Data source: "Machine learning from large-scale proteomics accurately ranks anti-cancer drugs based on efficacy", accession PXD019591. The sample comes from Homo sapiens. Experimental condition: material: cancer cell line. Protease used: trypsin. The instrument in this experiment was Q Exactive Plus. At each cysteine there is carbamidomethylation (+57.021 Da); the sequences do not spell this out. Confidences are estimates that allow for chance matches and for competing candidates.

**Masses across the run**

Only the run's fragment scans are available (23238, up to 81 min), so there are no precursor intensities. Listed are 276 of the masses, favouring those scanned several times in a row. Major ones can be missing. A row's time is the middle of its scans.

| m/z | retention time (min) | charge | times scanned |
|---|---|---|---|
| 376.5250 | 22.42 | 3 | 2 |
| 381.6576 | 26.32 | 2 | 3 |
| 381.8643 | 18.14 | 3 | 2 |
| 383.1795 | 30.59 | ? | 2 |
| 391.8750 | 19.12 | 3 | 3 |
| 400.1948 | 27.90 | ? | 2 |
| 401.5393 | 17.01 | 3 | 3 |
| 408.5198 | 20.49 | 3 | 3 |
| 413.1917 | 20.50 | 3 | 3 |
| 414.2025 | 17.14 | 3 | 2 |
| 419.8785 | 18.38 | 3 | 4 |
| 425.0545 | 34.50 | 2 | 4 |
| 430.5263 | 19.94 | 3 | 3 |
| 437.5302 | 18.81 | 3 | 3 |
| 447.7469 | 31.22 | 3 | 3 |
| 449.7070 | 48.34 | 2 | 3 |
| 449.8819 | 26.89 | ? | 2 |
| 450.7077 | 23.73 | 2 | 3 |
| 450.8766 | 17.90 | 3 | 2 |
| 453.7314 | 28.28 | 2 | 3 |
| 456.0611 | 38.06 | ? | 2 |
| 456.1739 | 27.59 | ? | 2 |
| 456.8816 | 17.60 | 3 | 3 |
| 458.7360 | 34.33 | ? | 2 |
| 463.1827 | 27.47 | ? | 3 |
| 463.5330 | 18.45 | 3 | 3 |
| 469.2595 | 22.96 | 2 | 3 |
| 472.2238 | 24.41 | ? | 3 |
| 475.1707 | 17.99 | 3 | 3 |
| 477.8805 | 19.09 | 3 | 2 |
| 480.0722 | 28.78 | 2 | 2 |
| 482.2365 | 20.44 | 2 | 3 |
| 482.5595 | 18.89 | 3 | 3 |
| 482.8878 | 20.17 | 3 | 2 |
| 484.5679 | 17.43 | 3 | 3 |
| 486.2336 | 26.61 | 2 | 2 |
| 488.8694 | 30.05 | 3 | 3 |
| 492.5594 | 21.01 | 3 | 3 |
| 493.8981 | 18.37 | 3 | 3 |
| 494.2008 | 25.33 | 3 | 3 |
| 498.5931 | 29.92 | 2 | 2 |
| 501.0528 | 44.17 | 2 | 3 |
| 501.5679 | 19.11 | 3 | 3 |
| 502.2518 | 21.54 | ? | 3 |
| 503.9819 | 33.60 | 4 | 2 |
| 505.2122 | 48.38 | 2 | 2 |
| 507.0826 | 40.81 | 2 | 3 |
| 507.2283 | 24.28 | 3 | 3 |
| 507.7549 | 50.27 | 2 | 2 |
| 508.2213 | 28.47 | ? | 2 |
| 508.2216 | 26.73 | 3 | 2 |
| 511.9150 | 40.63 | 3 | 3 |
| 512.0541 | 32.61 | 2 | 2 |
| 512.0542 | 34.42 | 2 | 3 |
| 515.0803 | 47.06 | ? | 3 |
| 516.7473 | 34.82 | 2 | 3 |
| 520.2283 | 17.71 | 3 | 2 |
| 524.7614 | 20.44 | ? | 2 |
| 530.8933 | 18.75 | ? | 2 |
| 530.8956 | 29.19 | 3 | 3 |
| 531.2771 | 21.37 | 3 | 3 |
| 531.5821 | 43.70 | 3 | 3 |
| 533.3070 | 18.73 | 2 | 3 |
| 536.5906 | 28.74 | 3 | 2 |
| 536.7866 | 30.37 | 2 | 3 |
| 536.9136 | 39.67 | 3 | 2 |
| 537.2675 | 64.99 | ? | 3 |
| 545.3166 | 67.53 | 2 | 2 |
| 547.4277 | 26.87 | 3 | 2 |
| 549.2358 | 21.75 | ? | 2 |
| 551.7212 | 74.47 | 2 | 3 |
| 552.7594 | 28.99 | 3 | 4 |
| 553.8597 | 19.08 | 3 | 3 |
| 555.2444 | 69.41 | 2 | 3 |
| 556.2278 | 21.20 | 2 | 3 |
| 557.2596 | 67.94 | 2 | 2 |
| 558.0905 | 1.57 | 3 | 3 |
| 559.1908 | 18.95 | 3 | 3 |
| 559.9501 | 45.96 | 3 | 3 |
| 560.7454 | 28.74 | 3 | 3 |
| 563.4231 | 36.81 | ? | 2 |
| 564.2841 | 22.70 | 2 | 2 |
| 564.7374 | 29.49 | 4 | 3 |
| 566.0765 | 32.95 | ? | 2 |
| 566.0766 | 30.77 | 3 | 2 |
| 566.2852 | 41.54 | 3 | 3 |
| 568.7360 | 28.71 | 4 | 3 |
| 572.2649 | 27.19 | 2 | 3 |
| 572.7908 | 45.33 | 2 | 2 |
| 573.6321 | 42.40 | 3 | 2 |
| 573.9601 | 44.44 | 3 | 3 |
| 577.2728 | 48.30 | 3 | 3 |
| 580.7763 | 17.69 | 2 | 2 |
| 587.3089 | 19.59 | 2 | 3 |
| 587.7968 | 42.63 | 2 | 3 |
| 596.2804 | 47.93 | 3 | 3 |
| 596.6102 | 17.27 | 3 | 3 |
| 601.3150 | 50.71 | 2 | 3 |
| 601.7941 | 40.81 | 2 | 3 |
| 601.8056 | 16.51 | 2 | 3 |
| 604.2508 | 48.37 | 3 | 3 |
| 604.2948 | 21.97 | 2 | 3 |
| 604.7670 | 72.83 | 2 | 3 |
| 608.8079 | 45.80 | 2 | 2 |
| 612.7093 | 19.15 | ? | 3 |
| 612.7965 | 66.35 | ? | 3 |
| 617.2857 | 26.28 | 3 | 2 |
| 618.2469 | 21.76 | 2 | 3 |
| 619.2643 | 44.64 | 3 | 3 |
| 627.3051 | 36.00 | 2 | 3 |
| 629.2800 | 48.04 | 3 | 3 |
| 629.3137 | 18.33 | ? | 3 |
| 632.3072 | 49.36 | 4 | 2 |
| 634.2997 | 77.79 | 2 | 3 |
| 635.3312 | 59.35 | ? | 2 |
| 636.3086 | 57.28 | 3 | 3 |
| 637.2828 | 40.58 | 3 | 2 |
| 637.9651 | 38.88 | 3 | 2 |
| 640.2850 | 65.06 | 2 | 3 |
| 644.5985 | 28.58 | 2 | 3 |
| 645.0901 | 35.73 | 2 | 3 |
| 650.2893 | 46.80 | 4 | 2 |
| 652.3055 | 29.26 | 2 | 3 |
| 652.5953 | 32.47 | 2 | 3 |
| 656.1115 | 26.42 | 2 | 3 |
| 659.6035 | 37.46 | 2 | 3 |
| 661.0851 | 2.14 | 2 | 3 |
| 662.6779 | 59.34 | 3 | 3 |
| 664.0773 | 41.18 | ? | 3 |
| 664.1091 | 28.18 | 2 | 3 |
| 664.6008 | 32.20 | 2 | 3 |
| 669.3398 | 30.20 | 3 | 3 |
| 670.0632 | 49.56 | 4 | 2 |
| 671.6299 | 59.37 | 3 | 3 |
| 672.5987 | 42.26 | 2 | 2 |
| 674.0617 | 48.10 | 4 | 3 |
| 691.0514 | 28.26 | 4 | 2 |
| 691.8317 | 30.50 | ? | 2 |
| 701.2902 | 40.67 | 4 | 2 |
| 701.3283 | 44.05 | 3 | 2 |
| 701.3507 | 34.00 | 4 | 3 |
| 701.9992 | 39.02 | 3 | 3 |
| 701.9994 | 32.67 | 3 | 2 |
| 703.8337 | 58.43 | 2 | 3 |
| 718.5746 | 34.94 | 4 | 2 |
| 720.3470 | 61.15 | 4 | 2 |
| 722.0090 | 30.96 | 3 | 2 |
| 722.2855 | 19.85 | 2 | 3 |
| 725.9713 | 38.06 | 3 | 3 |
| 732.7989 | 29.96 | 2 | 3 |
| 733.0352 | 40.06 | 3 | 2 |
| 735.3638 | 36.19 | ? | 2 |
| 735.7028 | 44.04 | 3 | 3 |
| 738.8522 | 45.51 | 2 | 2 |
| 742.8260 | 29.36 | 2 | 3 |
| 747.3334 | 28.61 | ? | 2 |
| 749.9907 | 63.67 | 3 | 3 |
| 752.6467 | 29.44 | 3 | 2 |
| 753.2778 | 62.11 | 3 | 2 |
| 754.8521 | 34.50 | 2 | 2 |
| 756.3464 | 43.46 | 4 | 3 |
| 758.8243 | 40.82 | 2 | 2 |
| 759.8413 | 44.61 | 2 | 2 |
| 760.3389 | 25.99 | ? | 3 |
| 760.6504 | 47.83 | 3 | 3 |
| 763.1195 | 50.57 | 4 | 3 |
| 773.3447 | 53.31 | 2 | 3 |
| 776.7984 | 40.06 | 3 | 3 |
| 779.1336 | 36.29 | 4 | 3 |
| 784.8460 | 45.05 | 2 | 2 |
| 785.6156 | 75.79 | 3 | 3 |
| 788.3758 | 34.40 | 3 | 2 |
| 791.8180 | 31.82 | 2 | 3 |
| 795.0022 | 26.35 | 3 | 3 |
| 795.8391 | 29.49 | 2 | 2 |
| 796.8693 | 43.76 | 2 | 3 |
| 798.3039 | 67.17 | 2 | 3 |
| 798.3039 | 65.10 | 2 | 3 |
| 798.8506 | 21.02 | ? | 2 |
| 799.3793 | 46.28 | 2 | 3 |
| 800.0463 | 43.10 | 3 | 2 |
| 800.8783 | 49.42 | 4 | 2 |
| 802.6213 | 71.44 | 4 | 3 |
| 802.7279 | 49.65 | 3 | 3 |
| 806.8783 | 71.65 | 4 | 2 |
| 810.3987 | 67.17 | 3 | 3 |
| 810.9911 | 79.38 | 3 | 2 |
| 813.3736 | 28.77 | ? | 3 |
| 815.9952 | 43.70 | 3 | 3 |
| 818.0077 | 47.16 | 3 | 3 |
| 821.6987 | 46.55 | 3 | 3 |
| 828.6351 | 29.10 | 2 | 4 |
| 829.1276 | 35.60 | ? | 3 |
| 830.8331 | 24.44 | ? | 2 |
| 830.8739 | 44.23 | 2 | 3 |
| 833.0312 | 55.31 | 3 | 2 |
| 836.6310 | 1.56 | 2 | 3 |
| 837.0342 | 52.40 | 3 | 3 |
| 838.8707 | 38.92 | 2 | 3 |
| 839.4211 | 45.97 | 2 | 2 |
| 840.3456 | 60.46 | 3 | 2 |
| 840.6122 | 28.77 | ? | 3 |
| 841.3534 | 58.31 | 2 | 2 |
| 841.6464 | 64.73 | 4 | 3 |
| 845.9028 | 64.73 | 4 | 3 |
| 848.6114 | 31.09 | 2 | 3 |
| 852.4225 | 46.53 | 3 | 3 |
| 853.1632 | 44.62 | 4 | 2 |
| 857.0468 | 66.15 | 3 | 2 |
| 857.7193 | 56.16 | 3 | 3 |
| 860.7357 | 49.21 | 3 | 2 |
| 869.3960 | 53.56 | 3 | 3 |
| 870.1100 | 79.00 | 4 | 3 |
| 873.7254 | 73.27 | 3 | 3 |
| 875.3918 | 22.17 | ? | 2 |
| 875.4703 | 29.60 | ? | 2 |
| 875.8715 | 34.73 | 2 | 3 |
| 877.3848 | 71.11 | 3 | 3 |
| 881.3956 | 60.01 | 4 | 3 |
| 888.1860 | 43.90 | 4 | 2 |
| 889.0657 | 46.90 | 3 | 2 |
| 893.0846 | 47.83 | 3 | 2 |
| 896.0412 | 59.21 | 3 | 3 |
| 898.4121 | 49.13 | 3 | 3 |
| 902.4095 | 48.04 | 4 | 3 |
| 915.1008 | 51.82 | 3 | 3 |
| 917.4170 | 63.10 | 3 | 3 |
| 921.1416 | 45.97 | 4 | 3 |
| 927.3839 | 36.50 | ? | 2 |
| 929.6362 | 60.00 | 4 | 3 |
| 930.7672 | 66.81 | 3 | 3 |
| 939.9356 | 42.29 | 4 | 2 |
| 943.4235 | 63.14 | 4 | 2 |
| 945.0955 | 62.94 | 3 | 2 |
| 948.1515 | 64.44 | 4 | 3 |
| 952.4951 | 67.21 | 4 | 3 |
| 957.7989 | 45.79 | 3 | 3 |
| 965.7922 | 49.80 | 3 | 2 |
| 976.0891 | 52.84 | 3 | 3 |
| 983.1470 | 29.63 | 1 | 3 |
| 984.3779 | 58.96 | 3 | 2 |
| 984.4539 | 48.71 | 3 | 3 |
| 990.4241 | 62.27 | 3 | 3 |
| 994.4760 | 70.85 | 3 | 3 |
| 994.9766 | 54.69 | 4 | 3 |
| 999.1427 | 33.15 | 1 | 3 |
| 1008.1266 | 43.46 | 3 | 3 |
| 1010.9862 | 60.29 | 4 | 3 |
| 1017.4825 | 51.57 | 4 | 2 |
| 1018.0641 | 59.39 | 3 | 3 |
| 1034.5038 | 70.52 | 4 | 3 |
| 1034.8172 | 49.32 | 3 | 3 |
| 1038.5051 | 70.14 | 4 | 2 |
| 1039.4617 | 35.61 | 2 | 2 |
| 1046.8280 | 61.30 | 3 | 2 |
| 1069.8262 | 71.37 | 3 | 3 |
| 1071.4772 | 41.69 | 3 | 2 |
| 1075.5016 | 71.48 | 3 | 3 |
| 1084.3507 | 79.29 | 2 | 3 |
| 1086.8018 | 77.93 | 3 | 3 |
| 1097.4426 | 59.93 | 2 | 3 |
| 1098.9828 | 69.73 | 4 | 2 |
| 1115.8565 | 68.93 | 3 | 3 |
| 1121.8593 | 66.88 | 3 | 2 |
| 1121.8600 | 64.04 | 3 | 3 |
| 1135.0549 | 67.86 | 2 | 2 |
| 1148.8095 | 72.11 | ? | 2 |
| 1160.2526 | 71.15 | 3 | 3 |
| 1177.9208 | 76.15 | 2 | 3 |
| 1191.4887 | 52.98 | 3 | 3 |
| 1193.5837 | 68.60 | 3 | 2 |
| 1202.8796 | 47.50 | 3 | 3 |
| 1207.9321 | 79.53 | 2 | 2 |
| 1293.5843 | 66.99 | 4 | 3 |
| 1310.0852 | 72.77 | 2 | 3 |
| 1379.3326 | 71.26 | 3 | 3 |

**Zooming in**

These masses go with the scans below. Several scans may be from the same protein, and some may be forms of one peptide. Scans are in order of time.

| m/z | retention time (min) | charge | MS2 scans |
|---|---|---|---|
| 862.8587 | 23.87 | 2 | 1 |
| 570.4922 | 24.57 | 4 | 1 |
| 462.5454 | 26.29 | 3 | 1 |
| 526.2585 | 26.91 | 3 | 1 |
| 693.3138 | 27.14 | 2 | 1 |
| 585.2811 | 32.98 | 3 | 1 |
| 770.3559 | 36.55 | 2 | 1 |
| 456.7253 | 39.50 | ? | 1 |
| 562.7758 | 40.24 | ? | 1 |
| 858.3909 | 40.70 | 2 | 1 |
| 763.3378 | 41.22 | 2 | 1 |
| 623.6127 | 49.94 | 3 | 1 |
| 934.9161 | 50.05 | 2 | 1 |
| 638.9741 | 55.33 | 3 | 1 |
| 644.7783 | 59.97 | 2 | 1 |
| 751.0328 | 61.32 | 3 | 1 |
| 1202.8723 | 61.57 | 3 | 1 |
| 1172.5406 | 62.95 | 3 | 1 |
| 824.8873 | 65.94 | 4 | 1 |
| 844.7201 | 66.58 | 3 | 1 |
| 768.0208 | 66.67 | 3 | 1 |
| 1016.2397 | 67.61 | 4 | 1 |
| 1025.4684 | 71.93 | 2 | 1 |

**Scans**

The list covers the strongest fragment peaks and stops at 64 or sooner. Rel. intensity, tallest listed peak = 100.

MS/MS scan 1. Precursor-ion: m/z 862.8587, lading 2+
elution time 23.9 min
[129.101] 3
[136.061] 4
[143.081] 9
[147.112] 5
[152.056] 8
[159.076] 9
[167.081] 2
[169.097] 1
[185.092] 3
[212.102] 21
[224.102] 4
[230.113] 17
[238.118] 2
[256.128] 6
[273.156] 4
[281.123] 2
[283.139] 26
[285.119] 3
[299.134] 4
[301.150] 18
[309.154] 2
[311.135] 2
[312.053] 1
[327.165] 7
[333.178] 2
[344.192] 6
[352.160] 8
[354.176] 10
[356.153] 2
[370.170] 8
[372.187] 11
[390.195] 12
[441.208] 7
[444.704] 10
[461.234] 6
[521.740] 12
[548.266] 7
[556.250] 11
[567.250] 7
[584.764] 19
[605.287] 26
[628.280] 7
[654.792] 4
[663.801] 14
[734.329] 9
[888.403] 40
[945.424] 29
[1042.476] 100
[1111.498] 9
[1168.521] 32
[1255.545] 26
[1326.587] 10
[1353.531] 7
Peak assignments:
147.112,y1
333.178,y3
390.195,y4
461.234,y5
548.266,y6
605.287,y7
734.329,y8
888.403,y10
444.704,y10++
945.424,y11
1042.476,y12
521.740,y12++
1353.531,y15
143.081,b2
230.113,b3
301.150,b4
372.187,b5
129.101,y1-H2O
1111.498,y13-H3PO4
556.250,y13-H3PO4++
1168.521,y14-H3PO4
584.764,y14-H3PO4++
1255.545,y15-H3PO4
628.280,y15-H3PO4++
1326.587,y16-H3PO4
663.801,y16-H3PO4++
212.102,b3-H2O
283.139,b4-H2O
354.176,b5-H2O
441.208,b6-H2O
273.156,a4
344.192,a5
159.076,internal AS
309.154,internal PGPG
Match: AASAASGS(ph)PGPGEGSAGGEK 0.99
Protein: Transcription intermediary factor 1-beta (TRIM28, Q13263)

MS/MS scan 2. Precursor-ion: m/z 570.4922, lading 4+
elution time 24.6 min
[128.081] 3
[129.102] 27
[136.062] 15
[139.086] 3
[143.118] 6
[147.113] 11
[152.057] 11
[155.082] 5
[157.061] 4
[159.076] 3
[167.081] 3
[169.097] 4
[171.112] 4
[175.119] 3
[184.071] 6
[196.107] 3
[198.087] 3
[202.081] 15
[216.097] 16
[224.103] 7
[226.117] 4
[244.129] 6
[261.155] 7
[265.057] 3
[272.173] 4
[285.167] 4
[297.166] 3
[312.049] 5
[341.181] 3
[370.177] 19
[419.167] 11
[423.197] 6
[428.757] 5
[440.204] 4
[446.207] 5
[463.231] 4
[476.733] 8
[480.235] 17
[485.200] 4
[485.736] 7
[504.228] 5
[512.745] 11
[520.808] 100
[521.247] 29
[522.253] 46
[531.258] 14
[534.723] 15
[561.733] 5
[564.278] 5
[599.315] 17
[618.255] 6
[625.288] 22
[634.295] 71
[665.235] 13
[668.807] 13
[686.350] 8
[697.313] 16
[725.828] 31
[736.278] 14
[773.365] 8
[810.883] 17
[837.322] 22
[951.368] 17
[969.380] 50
Peak assignments:
147.113,y1
261.155,y2
463.231,y4
564.278,y5
634.295,y12++
423.197,y12+++
202.081,b2
129.102,y1-H2O
244.129,y2-NH3
446.207,y4-NH3
625.288,y12-H2O++
668.807,y13-H3PO4++
697.313,y14-H3PO4++
725.828,y15-H3PO4++
810.883,y17-H3PO4++
184.071,b2-H2O
Match: NSGSSQGLGGS(ph)PGSHSHTTMANK 0.70 or NSGSSQGLGGSPGSHS(ph)HTTMANK 0.15 or NSGSSQGLGGSPGSHSHT(ph)TMANK 0.05 or NSGSSQGLGGSPGS(ph)HSHTTMANK 0.05
These differ only in where the modification sits.
Protein: SH3 domain-binding protein 1 (SH3BP1, Q9Y3L3) (or a close relative)

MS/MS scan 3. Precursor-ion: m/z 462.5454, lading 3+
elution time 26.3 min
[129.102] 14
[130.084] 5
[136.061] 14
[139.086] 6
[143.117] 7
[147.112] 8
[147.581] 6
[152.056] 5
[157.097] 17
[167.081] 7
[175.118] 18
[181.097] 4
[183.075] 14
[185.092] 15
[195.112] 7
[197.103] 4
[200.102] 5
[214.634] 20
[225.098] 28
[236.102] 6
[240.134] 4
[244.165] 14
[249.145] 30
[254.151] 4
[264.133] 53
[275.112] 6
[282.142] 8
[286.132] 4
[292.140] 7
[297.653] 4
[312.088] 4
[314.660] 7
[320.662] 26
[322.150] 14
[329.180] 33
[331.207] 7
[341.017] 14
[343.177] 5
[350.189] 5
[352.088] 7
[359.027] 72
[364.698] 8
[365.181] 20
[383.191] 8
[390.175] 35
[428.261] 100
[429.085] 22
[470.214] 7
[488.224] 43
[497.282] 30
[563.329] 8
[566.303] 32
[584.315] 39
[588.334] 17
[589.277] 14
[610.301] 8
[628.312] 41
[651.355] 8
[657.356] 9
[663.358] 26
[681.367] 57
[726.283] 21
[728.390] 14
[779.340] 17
Peak assignments:
175.118,y1
331.207,y3
428.261,y4
214.634,y4++
779.340,y7
390.175,y7++
225.098,b2
322.150,b3
497.282,y5-H3PO4
249.145,y5-H3PO4++
584.315,y6-H3PO4
681.367,y7-H3PO4
488.224,b5-H2O
589.277,b6-H2O
197.103,a2
129.102,internal GV-CO
157.097,internal GV
167.081,internal SP-H2O
185.092,internal SP
195.112,internal PP
254.151,internal PGV
264.133,internal SPP-H2O
282.142,internal SPP
352.088,internal PSS(ph)
383.191,internal PPST
Match: HSPPSTPSS(ph)PGVR 0.98
Protein: CapZ-interacting protein (RCSD1, Q6JBY9)

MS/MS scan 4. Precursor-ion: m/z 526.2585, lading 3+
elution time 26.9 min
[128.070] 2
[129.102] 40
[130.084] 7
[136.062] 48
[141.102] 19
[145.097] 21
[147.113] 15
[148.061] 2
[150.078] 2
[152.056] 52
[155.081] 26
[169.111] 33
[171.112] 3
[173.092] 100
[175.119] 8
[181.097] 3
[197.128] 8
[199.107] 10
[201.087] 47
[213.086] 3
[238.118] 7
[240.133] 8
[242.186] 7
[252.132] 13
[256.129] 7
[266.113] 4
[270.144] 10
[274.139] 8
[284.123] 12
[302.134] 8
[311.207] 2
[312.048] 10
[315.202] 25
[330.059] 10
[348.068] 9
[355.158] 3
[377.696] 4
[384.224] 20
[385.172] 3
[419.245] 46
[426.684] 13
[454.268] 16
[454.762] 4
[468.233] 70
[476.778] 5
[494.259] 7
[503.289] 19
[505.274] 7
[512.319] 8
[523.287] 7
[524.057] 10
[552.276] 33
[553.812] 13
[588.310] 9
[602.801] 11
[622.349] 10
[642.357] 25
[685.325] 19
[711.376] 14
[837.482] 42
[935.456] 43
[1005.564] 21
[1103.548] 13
Peak assignments:
147.113,y1
315.202,y3
935.456,y8
468.233,y8++
1103.548,y10
552.276,y10++
602.801,y11++
201.087,b2
302.134,b3
129.102,y1-H2O
130.084,y1-NH3
384.224,y4-H3PO4
512.319,y5-H3PO4
837.482,y8-H3PO4
419.245,y8-H3PO4++
454.762,y9-H3PO4++
1005.564,y10-H3PO4
503.289,y10-H3PO4++
553.812,y11-H3PO4++
284.123,b3-H2O
355.158,b4-H2O
173.092,a2
274.139,a3
171.112,internal TP-CO
181.097,internal TP-H2O
197.128,internal PV
199.107,internal TP
252.132,internal ATP-H2O
270.144,internal ATP
454.268,internal PVEK
494.259,internal PAPVE
Match: AETATPAPVEKS(ph)PAK 0.99
Protein: Histone H1.5 (H1-5, P16401)

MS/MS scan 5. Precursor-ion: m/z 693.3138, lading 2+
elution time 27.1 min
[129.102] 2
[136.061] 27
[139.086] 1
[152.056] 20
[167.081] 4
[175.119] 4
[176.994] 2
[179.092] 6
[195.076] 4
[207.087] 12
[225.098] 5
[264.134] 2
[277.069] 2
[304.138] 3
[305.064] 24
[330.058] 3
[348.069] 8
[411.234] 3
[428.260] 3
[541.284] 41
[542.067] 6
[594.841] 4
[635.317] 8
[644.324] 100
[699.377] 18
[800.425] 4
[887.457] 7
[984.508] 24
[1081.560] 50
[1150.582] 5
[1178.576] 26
Peak assignments:
175.119,y1
428.260,y4
699.377,y7
800.425,y8
887.457,y9
984.508,y10
1081.560,y11
541.284,y11++
305.064,b2
411.234,y4-NH3
1150.582,y12-H3PO4
207.087,b2-H3PO4
304.138,b3-H3PO4
277.069,a2
644.324,p-H3PO4++
Match: HS(ph)PPSTPSSPGVR 0.99
Protein: CapZ-interacting protein (RCSD1, Q6JBY9)

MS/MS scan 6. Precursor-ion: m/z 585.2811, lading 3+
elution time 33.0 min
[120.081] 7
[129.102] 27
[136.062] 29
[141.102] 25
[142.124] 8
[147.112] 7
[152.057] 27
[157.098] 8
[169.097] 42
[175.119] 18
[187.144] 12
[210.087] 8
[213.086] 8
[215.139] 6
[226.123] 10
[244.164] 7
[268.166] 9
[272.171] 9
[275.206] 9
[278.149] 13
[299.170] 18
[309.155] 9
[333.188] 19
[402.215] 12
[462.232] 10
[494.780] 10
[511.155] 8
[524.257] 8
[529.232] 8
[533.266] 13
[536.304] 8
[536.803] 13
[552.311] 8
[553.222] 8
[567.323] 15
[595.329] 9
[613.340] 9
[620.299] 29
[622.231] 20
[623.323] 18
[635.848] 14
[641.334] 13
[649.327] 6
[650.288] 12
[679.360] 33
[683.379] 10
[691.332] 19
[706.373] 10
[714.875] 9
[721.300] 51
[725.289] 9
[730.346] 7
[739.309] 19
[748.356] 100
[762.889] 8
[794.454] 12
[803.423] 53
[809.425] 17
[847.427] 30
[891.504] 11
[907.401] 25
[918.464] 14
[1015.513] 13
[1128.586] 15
Peak assignments:
175.119,y1
333.188,y3
462.232,y4
533.266,y5
620.299,y6
691.332,y7
748.356,y8
847.427,y9
918.464,y10
1015.513,y11
739.309,b7
907.401,b9
730.346,y8-H2O
622.231,b6-H2O
641.334,b7-H3PO4
721.300,b7-H2O
809.425,b9-H3PO4
129.102,internal VG-CO
141.102,internal PA-CO
157.098,internal VG
169.097,internal PA
268.166,internal VPA
299.170,internal AVGA
Match: RAS(ph)SASVPAVGASAEGTR 0.50 or RASS(ph)ASVPAVGASAEGTR 0.45
These differ only in where the modification sits.
Protein: Pantothenate kinase 2, mitochondrial (PANK2, Q9BZ23)

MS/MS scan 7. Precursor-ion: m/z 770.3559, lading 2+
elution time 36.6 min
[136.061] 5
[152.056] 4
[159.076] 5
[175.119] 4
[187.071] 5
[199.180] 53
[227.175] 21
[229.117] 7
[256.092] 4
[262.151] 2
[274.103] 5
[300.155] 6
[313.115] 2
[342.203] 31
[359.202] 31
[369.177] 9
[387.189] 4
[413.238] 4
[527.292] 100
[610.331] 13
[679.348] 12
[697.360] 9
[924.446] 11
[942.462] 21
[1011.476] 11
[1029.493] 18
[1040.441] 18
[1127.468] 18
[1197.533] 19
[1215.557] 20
Peak assignments:
175.119,y1
262.151,y2
1040.441,y10
1127.468,y11
229.117,b2
342.203,b3
413.238,b4
942.462,y10-H3PO4
1029.493,y11-H3PO4
Match: DLLASVPS(ph)PSSSGSR 0.45 or DLLASVPSPSS(ph)SGSR 0.15 or DLLASVPSPS(ph)SSGSR 0.15 or DLLASVPSPSSS(ph)GSR 0.10
These differ only in where the modification sits.
Protein: Stromal membrane-associated protein 2 (SMAP2, Q8WU79)

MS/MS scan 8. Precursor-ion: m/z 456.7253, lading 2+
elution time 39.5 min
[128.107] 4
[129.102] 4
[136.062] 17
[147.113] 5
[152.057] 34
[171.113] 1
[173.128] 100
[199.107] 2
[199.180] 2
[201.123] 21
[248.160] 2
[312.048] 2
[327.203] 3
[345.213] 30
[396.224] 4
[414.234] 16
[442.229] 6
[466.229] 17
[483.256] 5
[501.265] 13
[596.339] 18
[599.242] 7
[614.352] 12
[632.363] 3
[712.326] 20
Peak assignments:
147.113,y1
248.160,y2
345.213,y3
599.242,y5
712.326,y6
201.123,b2
129.102,y1-H2O
327.203,y3-H2O
414.234,y4-H3PO4
501.265,y5-H3PO4
614.352,y6-H3PO4
173.128,a2
171.113,internal PT-CO
199.107,internal PT
Match: SLLSS(ph)PTK 0.95
Protein: A-kinase anchor protein 1, mitochondrial (AKAP1, Q92667)

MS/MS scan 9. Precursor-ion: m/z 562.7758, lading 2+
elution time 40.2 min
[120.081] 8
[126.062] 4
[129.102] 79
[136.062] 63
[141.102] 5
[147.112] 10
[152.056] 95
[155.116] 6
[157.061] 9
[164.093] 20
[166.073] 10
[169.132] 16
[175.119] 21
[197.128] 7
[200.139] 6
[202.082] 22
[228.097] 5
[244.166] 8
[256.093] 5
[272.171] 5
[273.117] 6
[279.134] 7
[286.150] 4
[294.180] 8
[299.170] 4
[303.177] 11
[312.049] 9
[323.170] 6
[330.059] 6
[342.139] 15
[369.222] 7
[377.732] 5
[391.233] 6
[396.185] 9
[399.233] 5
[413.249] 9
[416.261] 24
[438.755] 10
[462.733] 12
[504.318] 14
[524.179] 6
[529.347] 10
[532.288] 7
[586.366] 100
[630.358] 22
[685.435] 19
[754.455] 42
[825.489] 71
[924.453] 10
Peak assignments:
175.119,y1
303.177,y2
416.261,y3
529.347,y4
586.366,y5
685.435,y6
202.082,b2
273.117,b3
286.150,y2-NH3
399.233,y3-NH3
754.455,y7-H3PO4
377.732,y7-H3PO4++
825.489,y8-H3PO4
413.249,y8-H3PO4++
256.093,b3-NH3
342.139,b4-H3PO4
Match: NSAS(ph)VGIIQR 0.99
Protein: Glycerol-3-phosphate acyltransferase 3 (GPAT3, Q53EU6)

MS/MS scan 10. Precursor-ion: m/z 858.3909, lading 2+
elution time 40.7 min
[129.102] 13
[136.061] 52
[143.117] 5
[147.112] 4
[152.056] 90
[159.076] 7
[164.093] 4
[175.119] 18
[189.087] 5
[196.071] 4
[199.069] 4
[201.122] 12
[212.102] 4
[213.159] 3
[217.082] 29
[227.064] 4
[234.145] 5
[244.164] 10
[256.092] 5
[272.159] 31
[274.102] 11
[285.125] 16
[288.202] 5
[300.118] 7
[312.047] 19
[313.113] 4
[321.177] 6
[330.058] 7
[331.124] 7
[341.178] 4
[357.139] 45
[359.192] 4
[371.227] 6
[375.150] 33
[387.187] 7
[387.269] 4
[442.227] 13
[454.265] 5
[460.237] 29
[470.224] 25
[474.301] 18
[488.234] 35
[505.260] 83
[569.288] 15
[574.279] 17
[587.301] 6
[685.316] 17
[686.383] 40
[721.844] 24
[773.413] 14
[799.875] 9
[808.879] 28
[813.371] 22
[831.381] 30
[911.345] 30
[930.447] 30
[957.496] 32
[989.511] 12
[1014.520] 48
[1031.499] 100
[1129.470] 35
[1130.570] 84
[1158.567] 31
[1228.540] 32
Peak assignments:
147.112,y1
234.145,y2
321.177,y3
505.260,y5
1129.470,y10
1228.540,y11
217.082,b2
375.150,b4
488.234,b5
587.301,b6
129.102,y1-H2O
574.279,y6-H3PO4
831.381,y8-H3PO4
911.345,y8-H2O
930.447,y9-H3PO4
1031.499,y10-H3PO4
1130.570,y11-H3PO4
199.069,b2-H2O
300.118,b3-H2O
357.139,b4-H2O
470.224,b5-H2O
569.288,b6-H2O
189.087,a2
460.237,a5
159.076,internal TG
201.122,internal VT
213.159,internal IV
256.092,internal DTG-H2O
272.159,internal TGI
274.102,internal DTG
371.227,internal TGIV
387.187,internal DTGI
Match: TDTGIVTVEQS(ph)PSSSK 0.99
Protein: Biorientation of chromosomes in cell division protein 1-like 1 (BOD1L1, Q8NFC6)

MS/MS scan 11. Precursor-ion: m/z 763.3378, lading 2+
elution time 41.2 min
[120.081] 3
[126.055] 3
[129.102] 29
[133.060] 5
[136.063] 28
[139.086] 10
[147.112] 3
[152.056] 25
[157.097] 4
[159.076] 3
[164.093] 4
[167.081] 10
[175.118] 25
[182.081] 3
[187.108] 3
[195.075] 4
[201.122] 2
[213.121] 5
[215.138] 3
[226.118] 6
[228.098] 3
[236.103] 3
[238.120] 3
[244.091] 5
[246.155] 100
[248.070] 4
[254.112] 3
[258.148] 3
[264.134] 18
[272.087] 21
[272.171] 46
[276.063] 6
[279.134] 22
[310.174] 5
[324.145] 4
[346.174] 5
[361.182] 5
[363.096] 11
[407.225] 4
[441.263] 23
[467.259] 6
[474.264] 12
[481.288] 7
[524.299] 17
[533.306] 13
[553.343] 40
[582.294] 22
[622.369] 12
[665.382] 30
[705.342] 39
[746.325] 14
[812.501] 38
Peak assignments:
175.118,y1
246.155,y2
361.182,y3
474.264,y4
812.501,y7
582.294,y10++
276.063,b2
363.096,b3
441.263,y8-H3PO4++
533.306,y10-H3PO4++
248.070,a2
Match: DCSPSS(ph)PLKLDAR 0.95
Protein: DmX-like protein 1 (DMXL1, Q9Y485)

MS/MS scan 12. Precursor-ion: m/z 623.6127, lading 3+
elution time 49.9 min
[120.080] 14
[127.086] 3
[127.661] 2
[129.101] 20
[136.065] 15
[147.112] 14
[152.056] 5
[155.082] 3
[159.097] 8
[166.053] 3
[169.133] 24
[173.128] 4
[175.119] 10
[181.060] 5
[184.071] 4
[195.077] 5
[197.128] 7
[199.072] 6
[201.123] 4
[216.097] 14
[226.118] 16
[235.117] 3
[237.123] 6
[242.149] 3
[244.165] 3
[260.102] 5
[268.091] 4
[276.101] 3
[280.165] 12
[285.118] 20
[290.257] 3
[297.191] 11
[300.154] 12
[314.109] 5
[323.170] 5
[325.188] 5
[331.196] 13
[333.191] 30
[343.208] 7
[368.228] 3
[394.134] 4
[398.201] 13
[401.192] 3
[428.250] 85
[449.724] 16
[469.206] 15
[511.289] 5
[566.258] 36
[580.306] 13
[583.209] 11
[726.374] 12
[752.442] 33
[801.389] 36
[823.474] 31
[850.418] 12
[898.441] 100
Peak assignments:
147.112,y1
333.191,y2
801.389,y6
401.192,y6++
898.441,y7
449.724,y7++
216.097,b2
583.209,b5
129.101,y1-H2O
199.072,b2-NH3
285.118,b3-H3PO4
398.201,b4-H3PO4
726.374,b7-H3PO4
323.170,internal PPQ
469.206,internal PQQD
566.258,internal PPQQD
Match: SQS(ph)LSLQM(ox)PPQQDWK 0.80 or SQSLS(ph)LQM(ox)PPQQDWK 0.20
These differ only in where the modification sits.
Protein: AMP deaminase 3 (AMPD3, Q01432)

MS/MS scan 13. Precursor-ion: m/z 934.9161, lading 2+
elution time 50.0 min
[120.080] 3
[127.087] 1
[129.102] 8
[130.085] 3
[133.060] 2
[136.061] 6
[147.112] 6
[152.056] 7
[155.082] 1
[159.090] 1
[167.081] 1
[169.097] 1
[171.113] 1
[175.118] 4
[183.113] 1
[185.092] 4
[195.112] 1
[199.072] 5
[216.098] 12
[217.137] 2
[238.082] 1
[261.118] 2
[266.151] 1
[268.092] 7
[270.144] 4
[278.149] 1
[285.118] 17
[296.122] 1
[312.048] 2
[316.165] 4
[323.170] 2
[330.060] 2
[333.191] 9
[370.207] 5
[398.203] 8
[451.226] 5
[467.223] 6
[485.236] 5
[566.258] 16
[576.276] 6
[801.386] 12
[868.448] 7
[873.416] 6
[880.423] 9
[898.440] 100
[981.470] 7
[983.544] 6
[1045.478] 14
Peak assignments:
147.112,y1
333.191,y2
576.276,y4
801.386,y6
898.440,y7
1045.478,y8
216.098,b2
129.102,y1-H2O
130.085,y1-NH3
316.165,y2-NH3
880.423,y7-H2O
981.470,y8-CH4SO
199.072,b2-NH3
285.118,b3-H3PO4
398.203,b4-H3PO4
485.236,b5-H3PO4
873.416,b8-H3PO4
195.112,internal PP
323.170,internal PPQ
451.226,internal PPQQ
566.258,internal PPQQD
159.090,Imm-W
Match: SQS(ph)LSLQM(ox)PPQQDWK 0.50 or SQSLS(ph)LQM(ox)PPQQDWK 0.45
These differ only in where the modification sits.
Protein: AMP deaminase 3 (AMPD3, Q01432)

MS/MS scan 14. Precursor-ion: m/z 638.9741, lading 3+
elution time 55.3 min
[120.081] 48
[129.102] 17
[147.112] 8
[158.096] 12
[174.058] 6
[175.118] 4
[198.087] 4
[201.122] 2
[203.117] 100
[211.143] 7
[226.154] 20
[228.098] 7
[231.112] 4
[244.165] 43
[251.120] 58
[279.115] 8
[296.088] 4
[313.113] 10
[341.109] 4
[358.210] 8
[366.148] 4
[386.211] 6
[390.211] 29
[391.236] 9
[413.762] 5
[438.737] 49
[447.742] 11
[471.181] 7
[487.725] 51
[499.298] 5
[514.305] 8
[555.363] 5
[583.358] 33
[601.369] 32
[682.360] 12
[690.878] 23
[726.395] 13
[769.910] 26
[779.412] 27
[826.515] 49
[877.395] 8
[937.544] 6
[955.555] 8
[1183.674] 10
Peak assignments:
147.112,y1
244.165,y2
391.236,y3
601.369,y5
826.515,y7
413.762,y7++
955.555,y8
1183.674,y10
279.115,b2
366.148,b3
129.102,y1-H2O
226.154,y2-H2O
937.544,y8-H2O
690.878,y12-H3PO4++
726.395,y13-H3PO4++
769.910,y14-H3PO4++
251.120,a2
211.143,internal PL
358.210,internal PLF
583.358,internal PKPLF
120.081,Imm-F
Match: FMSAS(ph)QDLEPKPLFPK 0.99
Protein: FYN-binding protein 1 (FYB1, O15117)

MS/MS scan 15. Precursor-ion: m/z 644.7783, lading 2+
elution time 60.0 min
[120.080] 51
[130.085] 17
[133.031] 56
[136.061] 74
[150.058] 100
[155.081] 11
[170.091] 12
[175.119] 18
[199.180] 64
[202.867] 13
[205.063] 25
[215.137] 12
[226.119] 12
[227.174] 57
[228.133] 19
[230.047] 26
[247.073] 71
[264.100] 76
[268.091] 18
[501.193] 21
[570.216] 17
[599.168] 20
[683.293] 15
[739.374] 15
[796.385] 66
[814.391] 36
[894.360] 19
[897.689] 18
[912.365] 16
Peak assignments:
150.058,y1
264.100,y2
227.174,b2
912.365,b8
247.073,y2-NH3
814.391,b8-H3PO4
894.360,b8-H2O
199.180,a2
228.133,internal LN
Match: ILSQS(ph)TDSLNM 0.50 or ILSQST(ph)DSLNM 0.15 or ILS(ph)QSTDSLNM 0.15
These differ only in where the modification sits.
Protein: Rho guanine nucleotide exchange factor 2 (ARHGEF2, Q92974)

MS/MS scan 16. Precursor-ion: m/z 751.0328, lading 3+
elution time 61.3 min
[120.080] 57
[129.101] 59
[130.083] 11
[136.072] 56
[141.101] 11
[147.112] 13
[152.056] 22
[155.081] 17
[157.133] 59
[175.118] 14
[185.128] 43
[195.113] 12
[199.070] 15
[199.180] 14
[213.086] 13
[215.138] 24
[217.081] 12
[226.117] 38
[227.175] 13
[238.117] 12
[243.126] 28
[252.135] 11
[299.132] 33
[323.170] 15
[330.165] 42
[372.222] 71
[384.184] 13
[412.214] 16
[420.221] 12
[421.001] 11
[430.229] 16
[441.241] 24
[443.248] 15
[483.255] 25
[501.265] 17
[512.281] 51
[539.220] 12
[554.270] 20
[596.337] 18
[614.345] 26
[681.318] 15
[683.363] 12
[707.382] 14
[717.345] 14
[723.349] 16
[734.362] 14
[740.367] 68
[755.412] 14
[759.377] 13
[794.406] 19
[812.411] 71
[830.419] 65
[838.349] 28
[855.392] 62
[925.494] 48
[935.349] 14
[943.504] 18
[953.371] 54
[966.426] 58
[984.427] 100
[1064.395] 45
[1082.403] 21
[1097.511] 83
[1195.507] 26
Peak assignments:
147.112,y1
372.222,y3
539.220,y4
838.349,y7
953.371,y8
1082.403,y9
1195.507,y10
185.128,b2
430.229,b5
501.265,b6
614.345,b7
830.419,b9
943.504,b10
129.101,y1-H2O
441.241,y4-H3PO4
512.281,y5-H3PO4
740.367,y7-H3PO4
855.392,y8-H3PO4
935.349,y8-H2O
984.427,y9-H3PO4
1064.395,y9-H2O
1097.511,y10-H3PO4
412.214,b5-H2O
483.255,b6-H2O
596.337,b7-H2O
683.363,b8-H2O
812.411,b9-H2O
925.494,b10-H2O
157.133,a2
199.070,internal SE-H2O
199.180,internal LI-CO
217.081,internal SE
226.117,internal PQ
227.175,internal LI
330.165,internal ISE
443.248,internal ISEL
Match: LASGTAISELIIEDNNAS(ph)PQK 0.99
Protein: Telomere-associated protein RIF1 (RIF1, Q5UIP0)

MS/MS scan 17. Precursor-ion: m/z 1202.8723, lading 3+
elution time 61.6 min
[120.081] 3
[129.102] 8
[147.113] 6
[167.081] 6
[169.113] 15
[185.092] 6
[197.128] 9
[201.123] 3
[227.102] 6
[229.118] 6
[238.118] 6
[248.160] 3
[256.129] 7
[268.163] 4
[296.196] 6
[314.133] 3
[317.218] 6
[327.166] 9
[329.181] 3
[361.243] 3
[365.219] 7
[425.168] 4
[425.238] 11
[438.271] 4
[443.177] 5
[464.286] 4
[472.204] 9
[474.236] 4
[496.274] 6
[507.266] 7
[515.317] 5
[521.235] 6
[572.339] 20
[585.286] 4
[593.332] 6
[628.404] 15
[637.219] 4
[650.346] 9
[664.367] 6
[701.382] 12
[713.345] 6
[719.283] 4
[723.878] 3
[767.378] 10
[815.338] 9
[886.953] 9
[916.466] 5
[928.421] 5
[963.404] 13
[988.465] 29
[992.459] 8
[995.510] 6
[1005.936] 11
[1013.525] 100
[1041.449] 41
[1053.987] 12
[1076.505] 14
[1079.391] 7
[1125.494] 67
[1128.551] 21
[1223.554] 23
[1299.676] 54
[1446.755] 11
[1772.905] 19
Peak assignments:
147.113,y1
317.218,y3
515.317,y5
572.339,y6
701.382,y7
916.466,y9
1013.525,y10
507.266,y10++
1128.551,y11
229.118,b2
815.338,b8
928.421,b9
129.102,y1-H2O
995.510,y10-H2O
1223.554,y23-H2O++
1125.494,b11-H2O
201.123,a2
167.081,internal PS-H2O
185.092,internal PS
227.102,internal PE
238.118,internal GPT-H2O
256.129,internal GPT
314.133,internal PES
329.181,internal LQS
443.177,internal PESE
472.204,internal PSTGE
585.286,internal PSTGEL
Match: EVDPSTGELQSLQMPESEGPSS(ph)LDPSQEGPTGLK 0.40 or EVDPSTGELQSLQMPESEGPS(ph)SLDPSQEGPTGLK 0.20 or EVDPSTGELQS(ph)LQMPESEGPSSLDPSQEGPTGLK 0.15 or EVDPSTGELQSLQMPES(ph)EGPSSLDPSQEGPTGLK 0.10
These differ only in where the modification sits.
Protein: Sequestosome-1 (SQSTM1, Q13501)

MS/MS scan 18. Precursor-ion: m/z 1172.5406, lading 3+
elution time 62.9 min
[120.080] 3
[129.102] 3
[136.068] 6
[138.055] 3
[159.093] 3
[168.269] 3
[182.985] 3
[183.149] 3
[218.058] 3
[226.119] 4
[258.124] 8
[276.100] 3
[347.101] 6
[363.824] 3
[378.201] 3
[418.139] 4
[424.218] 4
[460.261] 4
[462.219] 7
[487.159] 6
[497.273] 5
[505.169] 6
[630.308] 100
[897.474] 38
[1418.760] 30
Peak assignments:
462.219,y4
630.308,y6
897.474,y9
218.058,b2
347.101,b3
418.139,b4
505.169,b5
129.102,y1-H2O
258.124,y5-H2O++
1418.760,y14-H3PO4
487.159,b5-H2O
226.119,internal PAG
424.218,internal PPSAA
497.273,internal PASQL
Match: CGEASPPSAACGSPASQLVATPS(ph)LELGPIPAGEEK 0.40 or CGEASPPSAACGSPASQLVAT(ph)PSLELGPIPAGEEK 0.10 or CGEASPPSAACGS(ph)PASQLVATPSLELGPIPAGEEK 0.05
These differ only in where the modification sits.
Protein: Microtubule-associated protein 1S (MAP1S, Q66K74), if the peptide is right

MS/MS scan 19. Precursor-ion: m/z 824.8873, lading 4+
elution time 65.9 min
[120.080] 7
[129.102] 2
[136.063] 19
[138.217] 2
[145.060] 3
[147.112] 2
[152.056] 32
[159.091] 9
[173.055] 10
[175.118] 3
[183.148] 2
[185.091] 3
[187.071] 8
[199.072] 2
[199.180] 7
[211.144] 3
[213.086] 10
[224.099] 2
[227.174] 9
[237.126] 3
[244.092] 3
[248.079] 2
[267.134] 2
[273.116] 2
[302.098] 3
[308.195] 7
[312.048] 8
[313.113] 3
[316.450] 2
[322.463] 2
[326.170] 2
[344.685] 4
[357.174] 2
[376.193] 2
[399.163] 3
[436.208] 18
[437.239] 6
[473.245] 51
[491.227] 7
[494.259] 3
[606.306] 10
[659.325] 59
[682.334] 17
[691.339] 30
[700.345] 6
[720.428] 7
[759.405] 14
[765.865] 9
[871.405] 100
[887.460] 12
Peak assignments:
175.118,y1
376.193,y4
473.245,y5
237.126,y5++
659.325,y6
871.405,y8
436.208,y8++
227.174,b2
720.428,b7
491.227,y9-H2O++
199.180,a2
145.060,internal GS
183.148,internal LP-CO
185.091,internal PS
187.071,internal EG
211.144,internal LP
213.086,internal PD
244.092,internal GEG
308.195,internal LPP
357.174,internal LGEG
399.163,internal PDW
437.239,internal PPLE
494.259,internal PPLEG
159.091,Imm-W
Match: ILPPLEGPPAQAS(ph)PSSTMLGEGSQPDWPGGSR 0.35 or ILPPLEGPPAQASPSSTMLGEGS(ph)QPDWPGGSR 0.10 or ILPPLEGPPAQASPS(ph)STMLGEGSQPDWPGGSR 0.05
These differ only in where the modification sits.
Protein: E3 ubiquitin-protein ligase Jade-2 (JADE2, Q9NQC1), if the peptide is right

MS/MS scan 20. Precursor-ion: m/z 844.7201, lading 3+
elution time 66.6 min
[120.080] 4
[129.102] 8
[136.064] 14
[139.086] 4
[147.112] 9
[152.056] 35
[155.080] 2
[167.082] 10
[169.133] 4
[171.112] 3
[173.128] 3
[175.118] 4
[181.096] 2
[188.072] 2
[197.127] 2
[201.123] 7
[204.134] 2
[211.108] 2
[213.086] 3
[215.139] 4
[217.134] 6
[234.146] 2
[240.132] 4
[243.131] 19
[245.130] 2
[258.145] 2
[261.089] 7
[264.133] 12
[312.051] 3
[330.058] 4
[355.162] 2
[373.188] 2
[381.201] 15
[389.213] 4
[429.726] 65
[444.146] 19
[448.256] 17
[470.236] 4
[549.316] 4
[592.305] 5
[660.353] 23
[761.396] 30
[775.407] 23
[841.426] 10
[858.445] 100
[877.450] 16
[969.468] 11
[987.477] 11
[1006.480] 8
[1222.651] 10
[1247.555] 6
Peak assignments:
147.112,y1
389.213,y3
761.396,y6
381.201,y6++
858.445,y7
429.726,y7++
987.477,y8
171.112,b2
258.145,b3
129.102,y1-H2O
841.426,y7-NH3
969.468,y8-H2O
240.132,b3-H2O
245.130,internal LM
261.089,internal ME
373.188,internal PFQ
470.236,internal PPFQ
120.080,Imm-F
Match: LGSSDILNYS(ph)GNLMEPPFQNQK 0.40 or LGSSDILNY(ph)SGNLMEPPFQNQK 0.20 or LGSS(ph)DILNYSGNLMEPPFQNQK 0.15 or LGS(ph)SDILNYSGNLMEPPFQNQK 0.15
These differ only in where the modification sits.
Protein: Thioredoxin domain-containing protein 9 (TXNDC9, O14530)

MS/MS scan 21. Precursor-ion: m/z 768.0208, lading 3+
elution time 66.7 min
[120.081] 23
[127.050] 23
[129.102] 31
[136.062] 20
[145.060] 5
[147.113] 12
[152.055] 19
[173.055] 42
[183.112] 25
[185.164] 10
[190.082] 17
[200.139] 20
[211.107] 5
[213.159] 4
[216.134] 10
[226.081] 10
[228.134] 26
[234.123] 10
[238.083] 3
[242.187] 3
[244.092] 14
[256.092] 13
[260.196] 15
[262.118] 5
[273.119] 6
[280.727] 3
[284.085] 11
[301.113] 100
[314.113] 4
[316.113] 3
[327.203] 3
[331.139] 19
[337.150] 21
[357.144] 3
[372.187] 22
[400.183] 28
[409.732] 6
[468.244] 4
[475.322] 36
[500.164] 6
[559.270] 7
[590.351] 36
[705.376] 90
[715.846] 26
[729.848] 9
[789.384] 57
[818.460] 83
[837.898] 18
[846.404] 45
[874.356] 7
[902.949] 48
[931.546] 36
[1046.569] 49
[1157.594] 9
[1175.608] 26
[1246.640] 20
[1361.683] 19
Peak assignments:
147.113,y1
260.196,y2
475.322,y4
590.351,y5
705.376,y6
818.460,y7
409.732,y7++
931.546,y8
1046.569,y9
1175.608,y10
1246.640,y11
1361.683,y12
173.055,b2
301.113,b3
400.183,b4
129.102,y1-H2O
242.187,y2-H2O
1157.594,y10-H2O
715.846,y13-H3PO4++
789.384,y14-H3PO4++
846.404,y15-H3PO4++
902.949,y16-H3PO4++
284.085,b3-NH3
145.060,a2
273.119,a3
372.187,a4
185.164,internal VL-CO
200.139,internal QV-CO
213.159,internal VL
216.134,internal SK
228.134,internal QV
234.123,internal NF-CO
244.092,internal DQ
262.118,internal NF
316.113,internal DAE
327.203,internal VLN
120.081,Imm-F
Match: GDQVLNFS(ph)DAEDLIDDSKLK 0.99
Protein: Microspherule protein 1 (MCRS1, Q96EZ8)

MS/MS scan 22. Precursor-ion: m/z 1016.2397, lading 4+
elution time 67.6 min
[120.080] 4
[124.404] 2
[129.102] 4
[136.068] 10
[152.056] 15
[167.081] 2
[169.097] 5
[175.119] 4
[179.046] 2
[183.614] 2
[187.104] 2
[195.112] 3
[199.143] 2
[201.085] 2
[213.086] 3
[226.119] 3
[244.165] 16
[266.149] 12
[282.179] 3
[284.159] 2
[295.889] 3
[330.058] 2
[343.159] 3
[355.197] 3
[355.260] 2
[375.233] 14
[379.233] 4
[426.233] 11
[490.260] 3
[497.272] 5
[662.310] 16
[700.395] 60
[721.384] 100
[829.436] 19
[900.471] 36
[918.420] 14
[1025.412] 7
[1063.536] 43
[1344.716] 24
Peak assignments:
175.119,y1
375.233,y3
490.260,y4
700.395,y6
829.436,y7
900.471,y8
1063.536,y9
1344.716,y12
721.384,y13++
1025.412,b10
662.310,b13++
169.097,internal PA
195.112,internal PP
201.085,internal AE
226.119,internal PQ
266.149,internal PPA
282.179,internal PAL
379.233,internal PPAL
Match: ADSHEGEVAEGKLPS(ph)PPGPQELLDSPPALYAEPLDSLR 0.65 or ADSHEGEVAEGKLPSPPGPQELLDS(ph)PPALYAEPLDSLR 0.25
These differ only in where the modification sits.
Protein: Docking protein 1 (DOK1, Q99704)

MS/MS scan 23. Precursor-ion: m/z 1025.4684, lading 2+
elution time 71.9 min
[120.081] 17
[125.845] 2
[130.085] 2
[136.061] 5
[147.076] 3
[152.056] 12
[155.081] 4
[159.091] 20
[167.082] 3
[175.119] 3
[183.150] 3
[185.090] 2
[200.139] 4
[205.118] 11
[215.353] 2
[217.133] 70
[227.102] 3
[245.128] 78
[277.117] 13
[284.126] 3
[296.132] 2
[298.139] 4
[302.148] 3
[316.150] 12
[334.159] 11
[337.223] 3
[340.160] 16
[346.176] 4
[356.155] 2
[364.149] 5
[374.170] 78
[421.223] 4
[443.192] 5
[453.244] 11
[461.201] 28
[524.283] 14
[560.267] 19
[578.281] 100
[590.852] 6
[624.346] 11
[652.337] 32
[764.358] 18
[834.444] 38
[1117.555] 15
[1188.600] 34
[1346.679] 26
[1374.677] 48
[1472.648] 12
Peak assignments:
205.118,y2
334.159,y3
578.281,y5
764.358,y6
340.160,b3
453.244,b4
524.283,b5
652.337,b7
1472.648,b14
316.150,y3-H2O
560.267,y5-H2O
185.090,b2-H2O
834.444,b9-H3PO4
1117.555,b12-H3PO4
1188.600,b13-H3PO4
1374.677,b14-H3PO4
624.346,a7
155.081,internal PG
217.133,internal PF-CO
245.128,internal PF
277.117,internal FE
284.126,internal PGE
364.149,internal FES
374.170,internal PFE
461.201,internal PFES
120.081,Imm-F
159.091,Imm-W
Match: TTHLAGALS(ph)PGEAWPFESV 0.99
Protein: Coiled-coil domain-containing protein 9 (CCDC9, Q9Y3X0)

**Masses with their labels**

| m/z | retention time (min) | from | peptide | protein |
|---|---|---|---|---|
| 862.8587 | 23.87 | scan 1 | AASAASGS(ph)PGPGEGSAGGEK | TRIM28 |
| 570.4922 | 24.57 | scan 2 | NSGSSQGLGGS(ph)PGSHSHTTMANK (site uncertain) | SH3BP1 (or a close relative) |
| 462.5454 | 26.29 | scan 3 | HSPPSTPSS(ph)PGVR | RCSD1 |
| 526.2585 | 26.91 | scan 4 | AETATPAPVEKS(ph)PAK | H1-5 |
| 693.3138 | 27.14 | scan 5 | HS(ph)PPSTPSSPGVR | RCSD1 |
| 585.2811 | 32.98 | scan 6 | RAS(ph)SASVPAVGASAEGTR (site uncertain) | PANK2 |
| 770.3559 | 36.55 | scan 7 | DLLASVPS(ph)PSSSGSR (site uncertain) | SMAP2 |
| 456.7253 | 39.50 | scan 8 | SLLSS(ph)PTK | AKAP1 |
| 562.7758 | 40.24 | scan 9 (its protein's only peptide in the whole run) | NSAS(ph)VGIIQR | GPAT3 (rests on one peptide) |
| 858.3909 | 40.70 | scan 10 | TDTGIVTVEQS(ph)PSSSK | BOD1L1 |
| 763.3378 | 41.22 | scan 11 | DCSPSS(ph)PLKLDAR | DMXL1 |
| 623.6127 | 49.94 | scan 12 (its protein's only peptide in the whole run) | SQS(ph)LSLQM(ox)PPQQDWK (site uncertain) | AMPD3 (rests on one peptide) |
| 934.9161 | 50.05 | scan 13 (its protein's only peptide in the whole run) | SQS(ph)LSLQM(ox)PPQQDWK (site uncertain) | AMPD3 (rests on one peptide) |
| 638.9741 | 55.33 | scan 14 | FMSAS(ph)QDLEPKPLFPK | FYB1 |
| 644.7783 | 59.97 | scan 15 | ILSQS(ph)TDSLNM (site uncertain) | ARHGEF2 |
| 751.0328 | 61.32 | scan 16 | LASGTAISELIIEDNNAS(ph)PQK | RIF1 |
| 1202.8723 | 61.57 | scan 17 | EVDPSTGELQSLQMPESEGPSS(ph)LDPSQEGPTGLK (site uncertain) | SQSTM1 |
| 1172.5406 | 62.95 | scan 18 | CGEASPPSAACGSPASQLVATPS(ph)LELGPIPAGEEK (only a guess) | MAP1S, if the peptide is right |
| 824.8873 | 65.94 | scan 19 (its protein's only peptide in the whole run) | ILPPLEGPPAQAS(ph)PSSTMLGEGSQPDWPGGSR (only a guess) | JADE2, if the peptide is right (rests on one peptide) |
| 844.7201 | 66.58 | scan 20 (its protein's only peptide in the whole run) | LGSSDILNYS(ph)GNLMEPPFQNQK (site uncertain) | TXNDC9 (rests on one peptide) |
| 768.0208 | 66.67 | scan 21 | GDQVLNFS(ph)DAEDLIDDSKLK | MCRS1 |
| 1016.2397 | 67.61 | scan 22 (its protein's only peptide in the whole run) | ADSHEGEVAEGKLPS(ph)PPGPQELLDSPPALYAEPLDSLR (site uncertain) | DOK1 (rests on one peptide) |
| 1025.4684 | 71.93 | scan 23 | TTHLAGALS(ph)PGEAWPFESV | CCDC9 |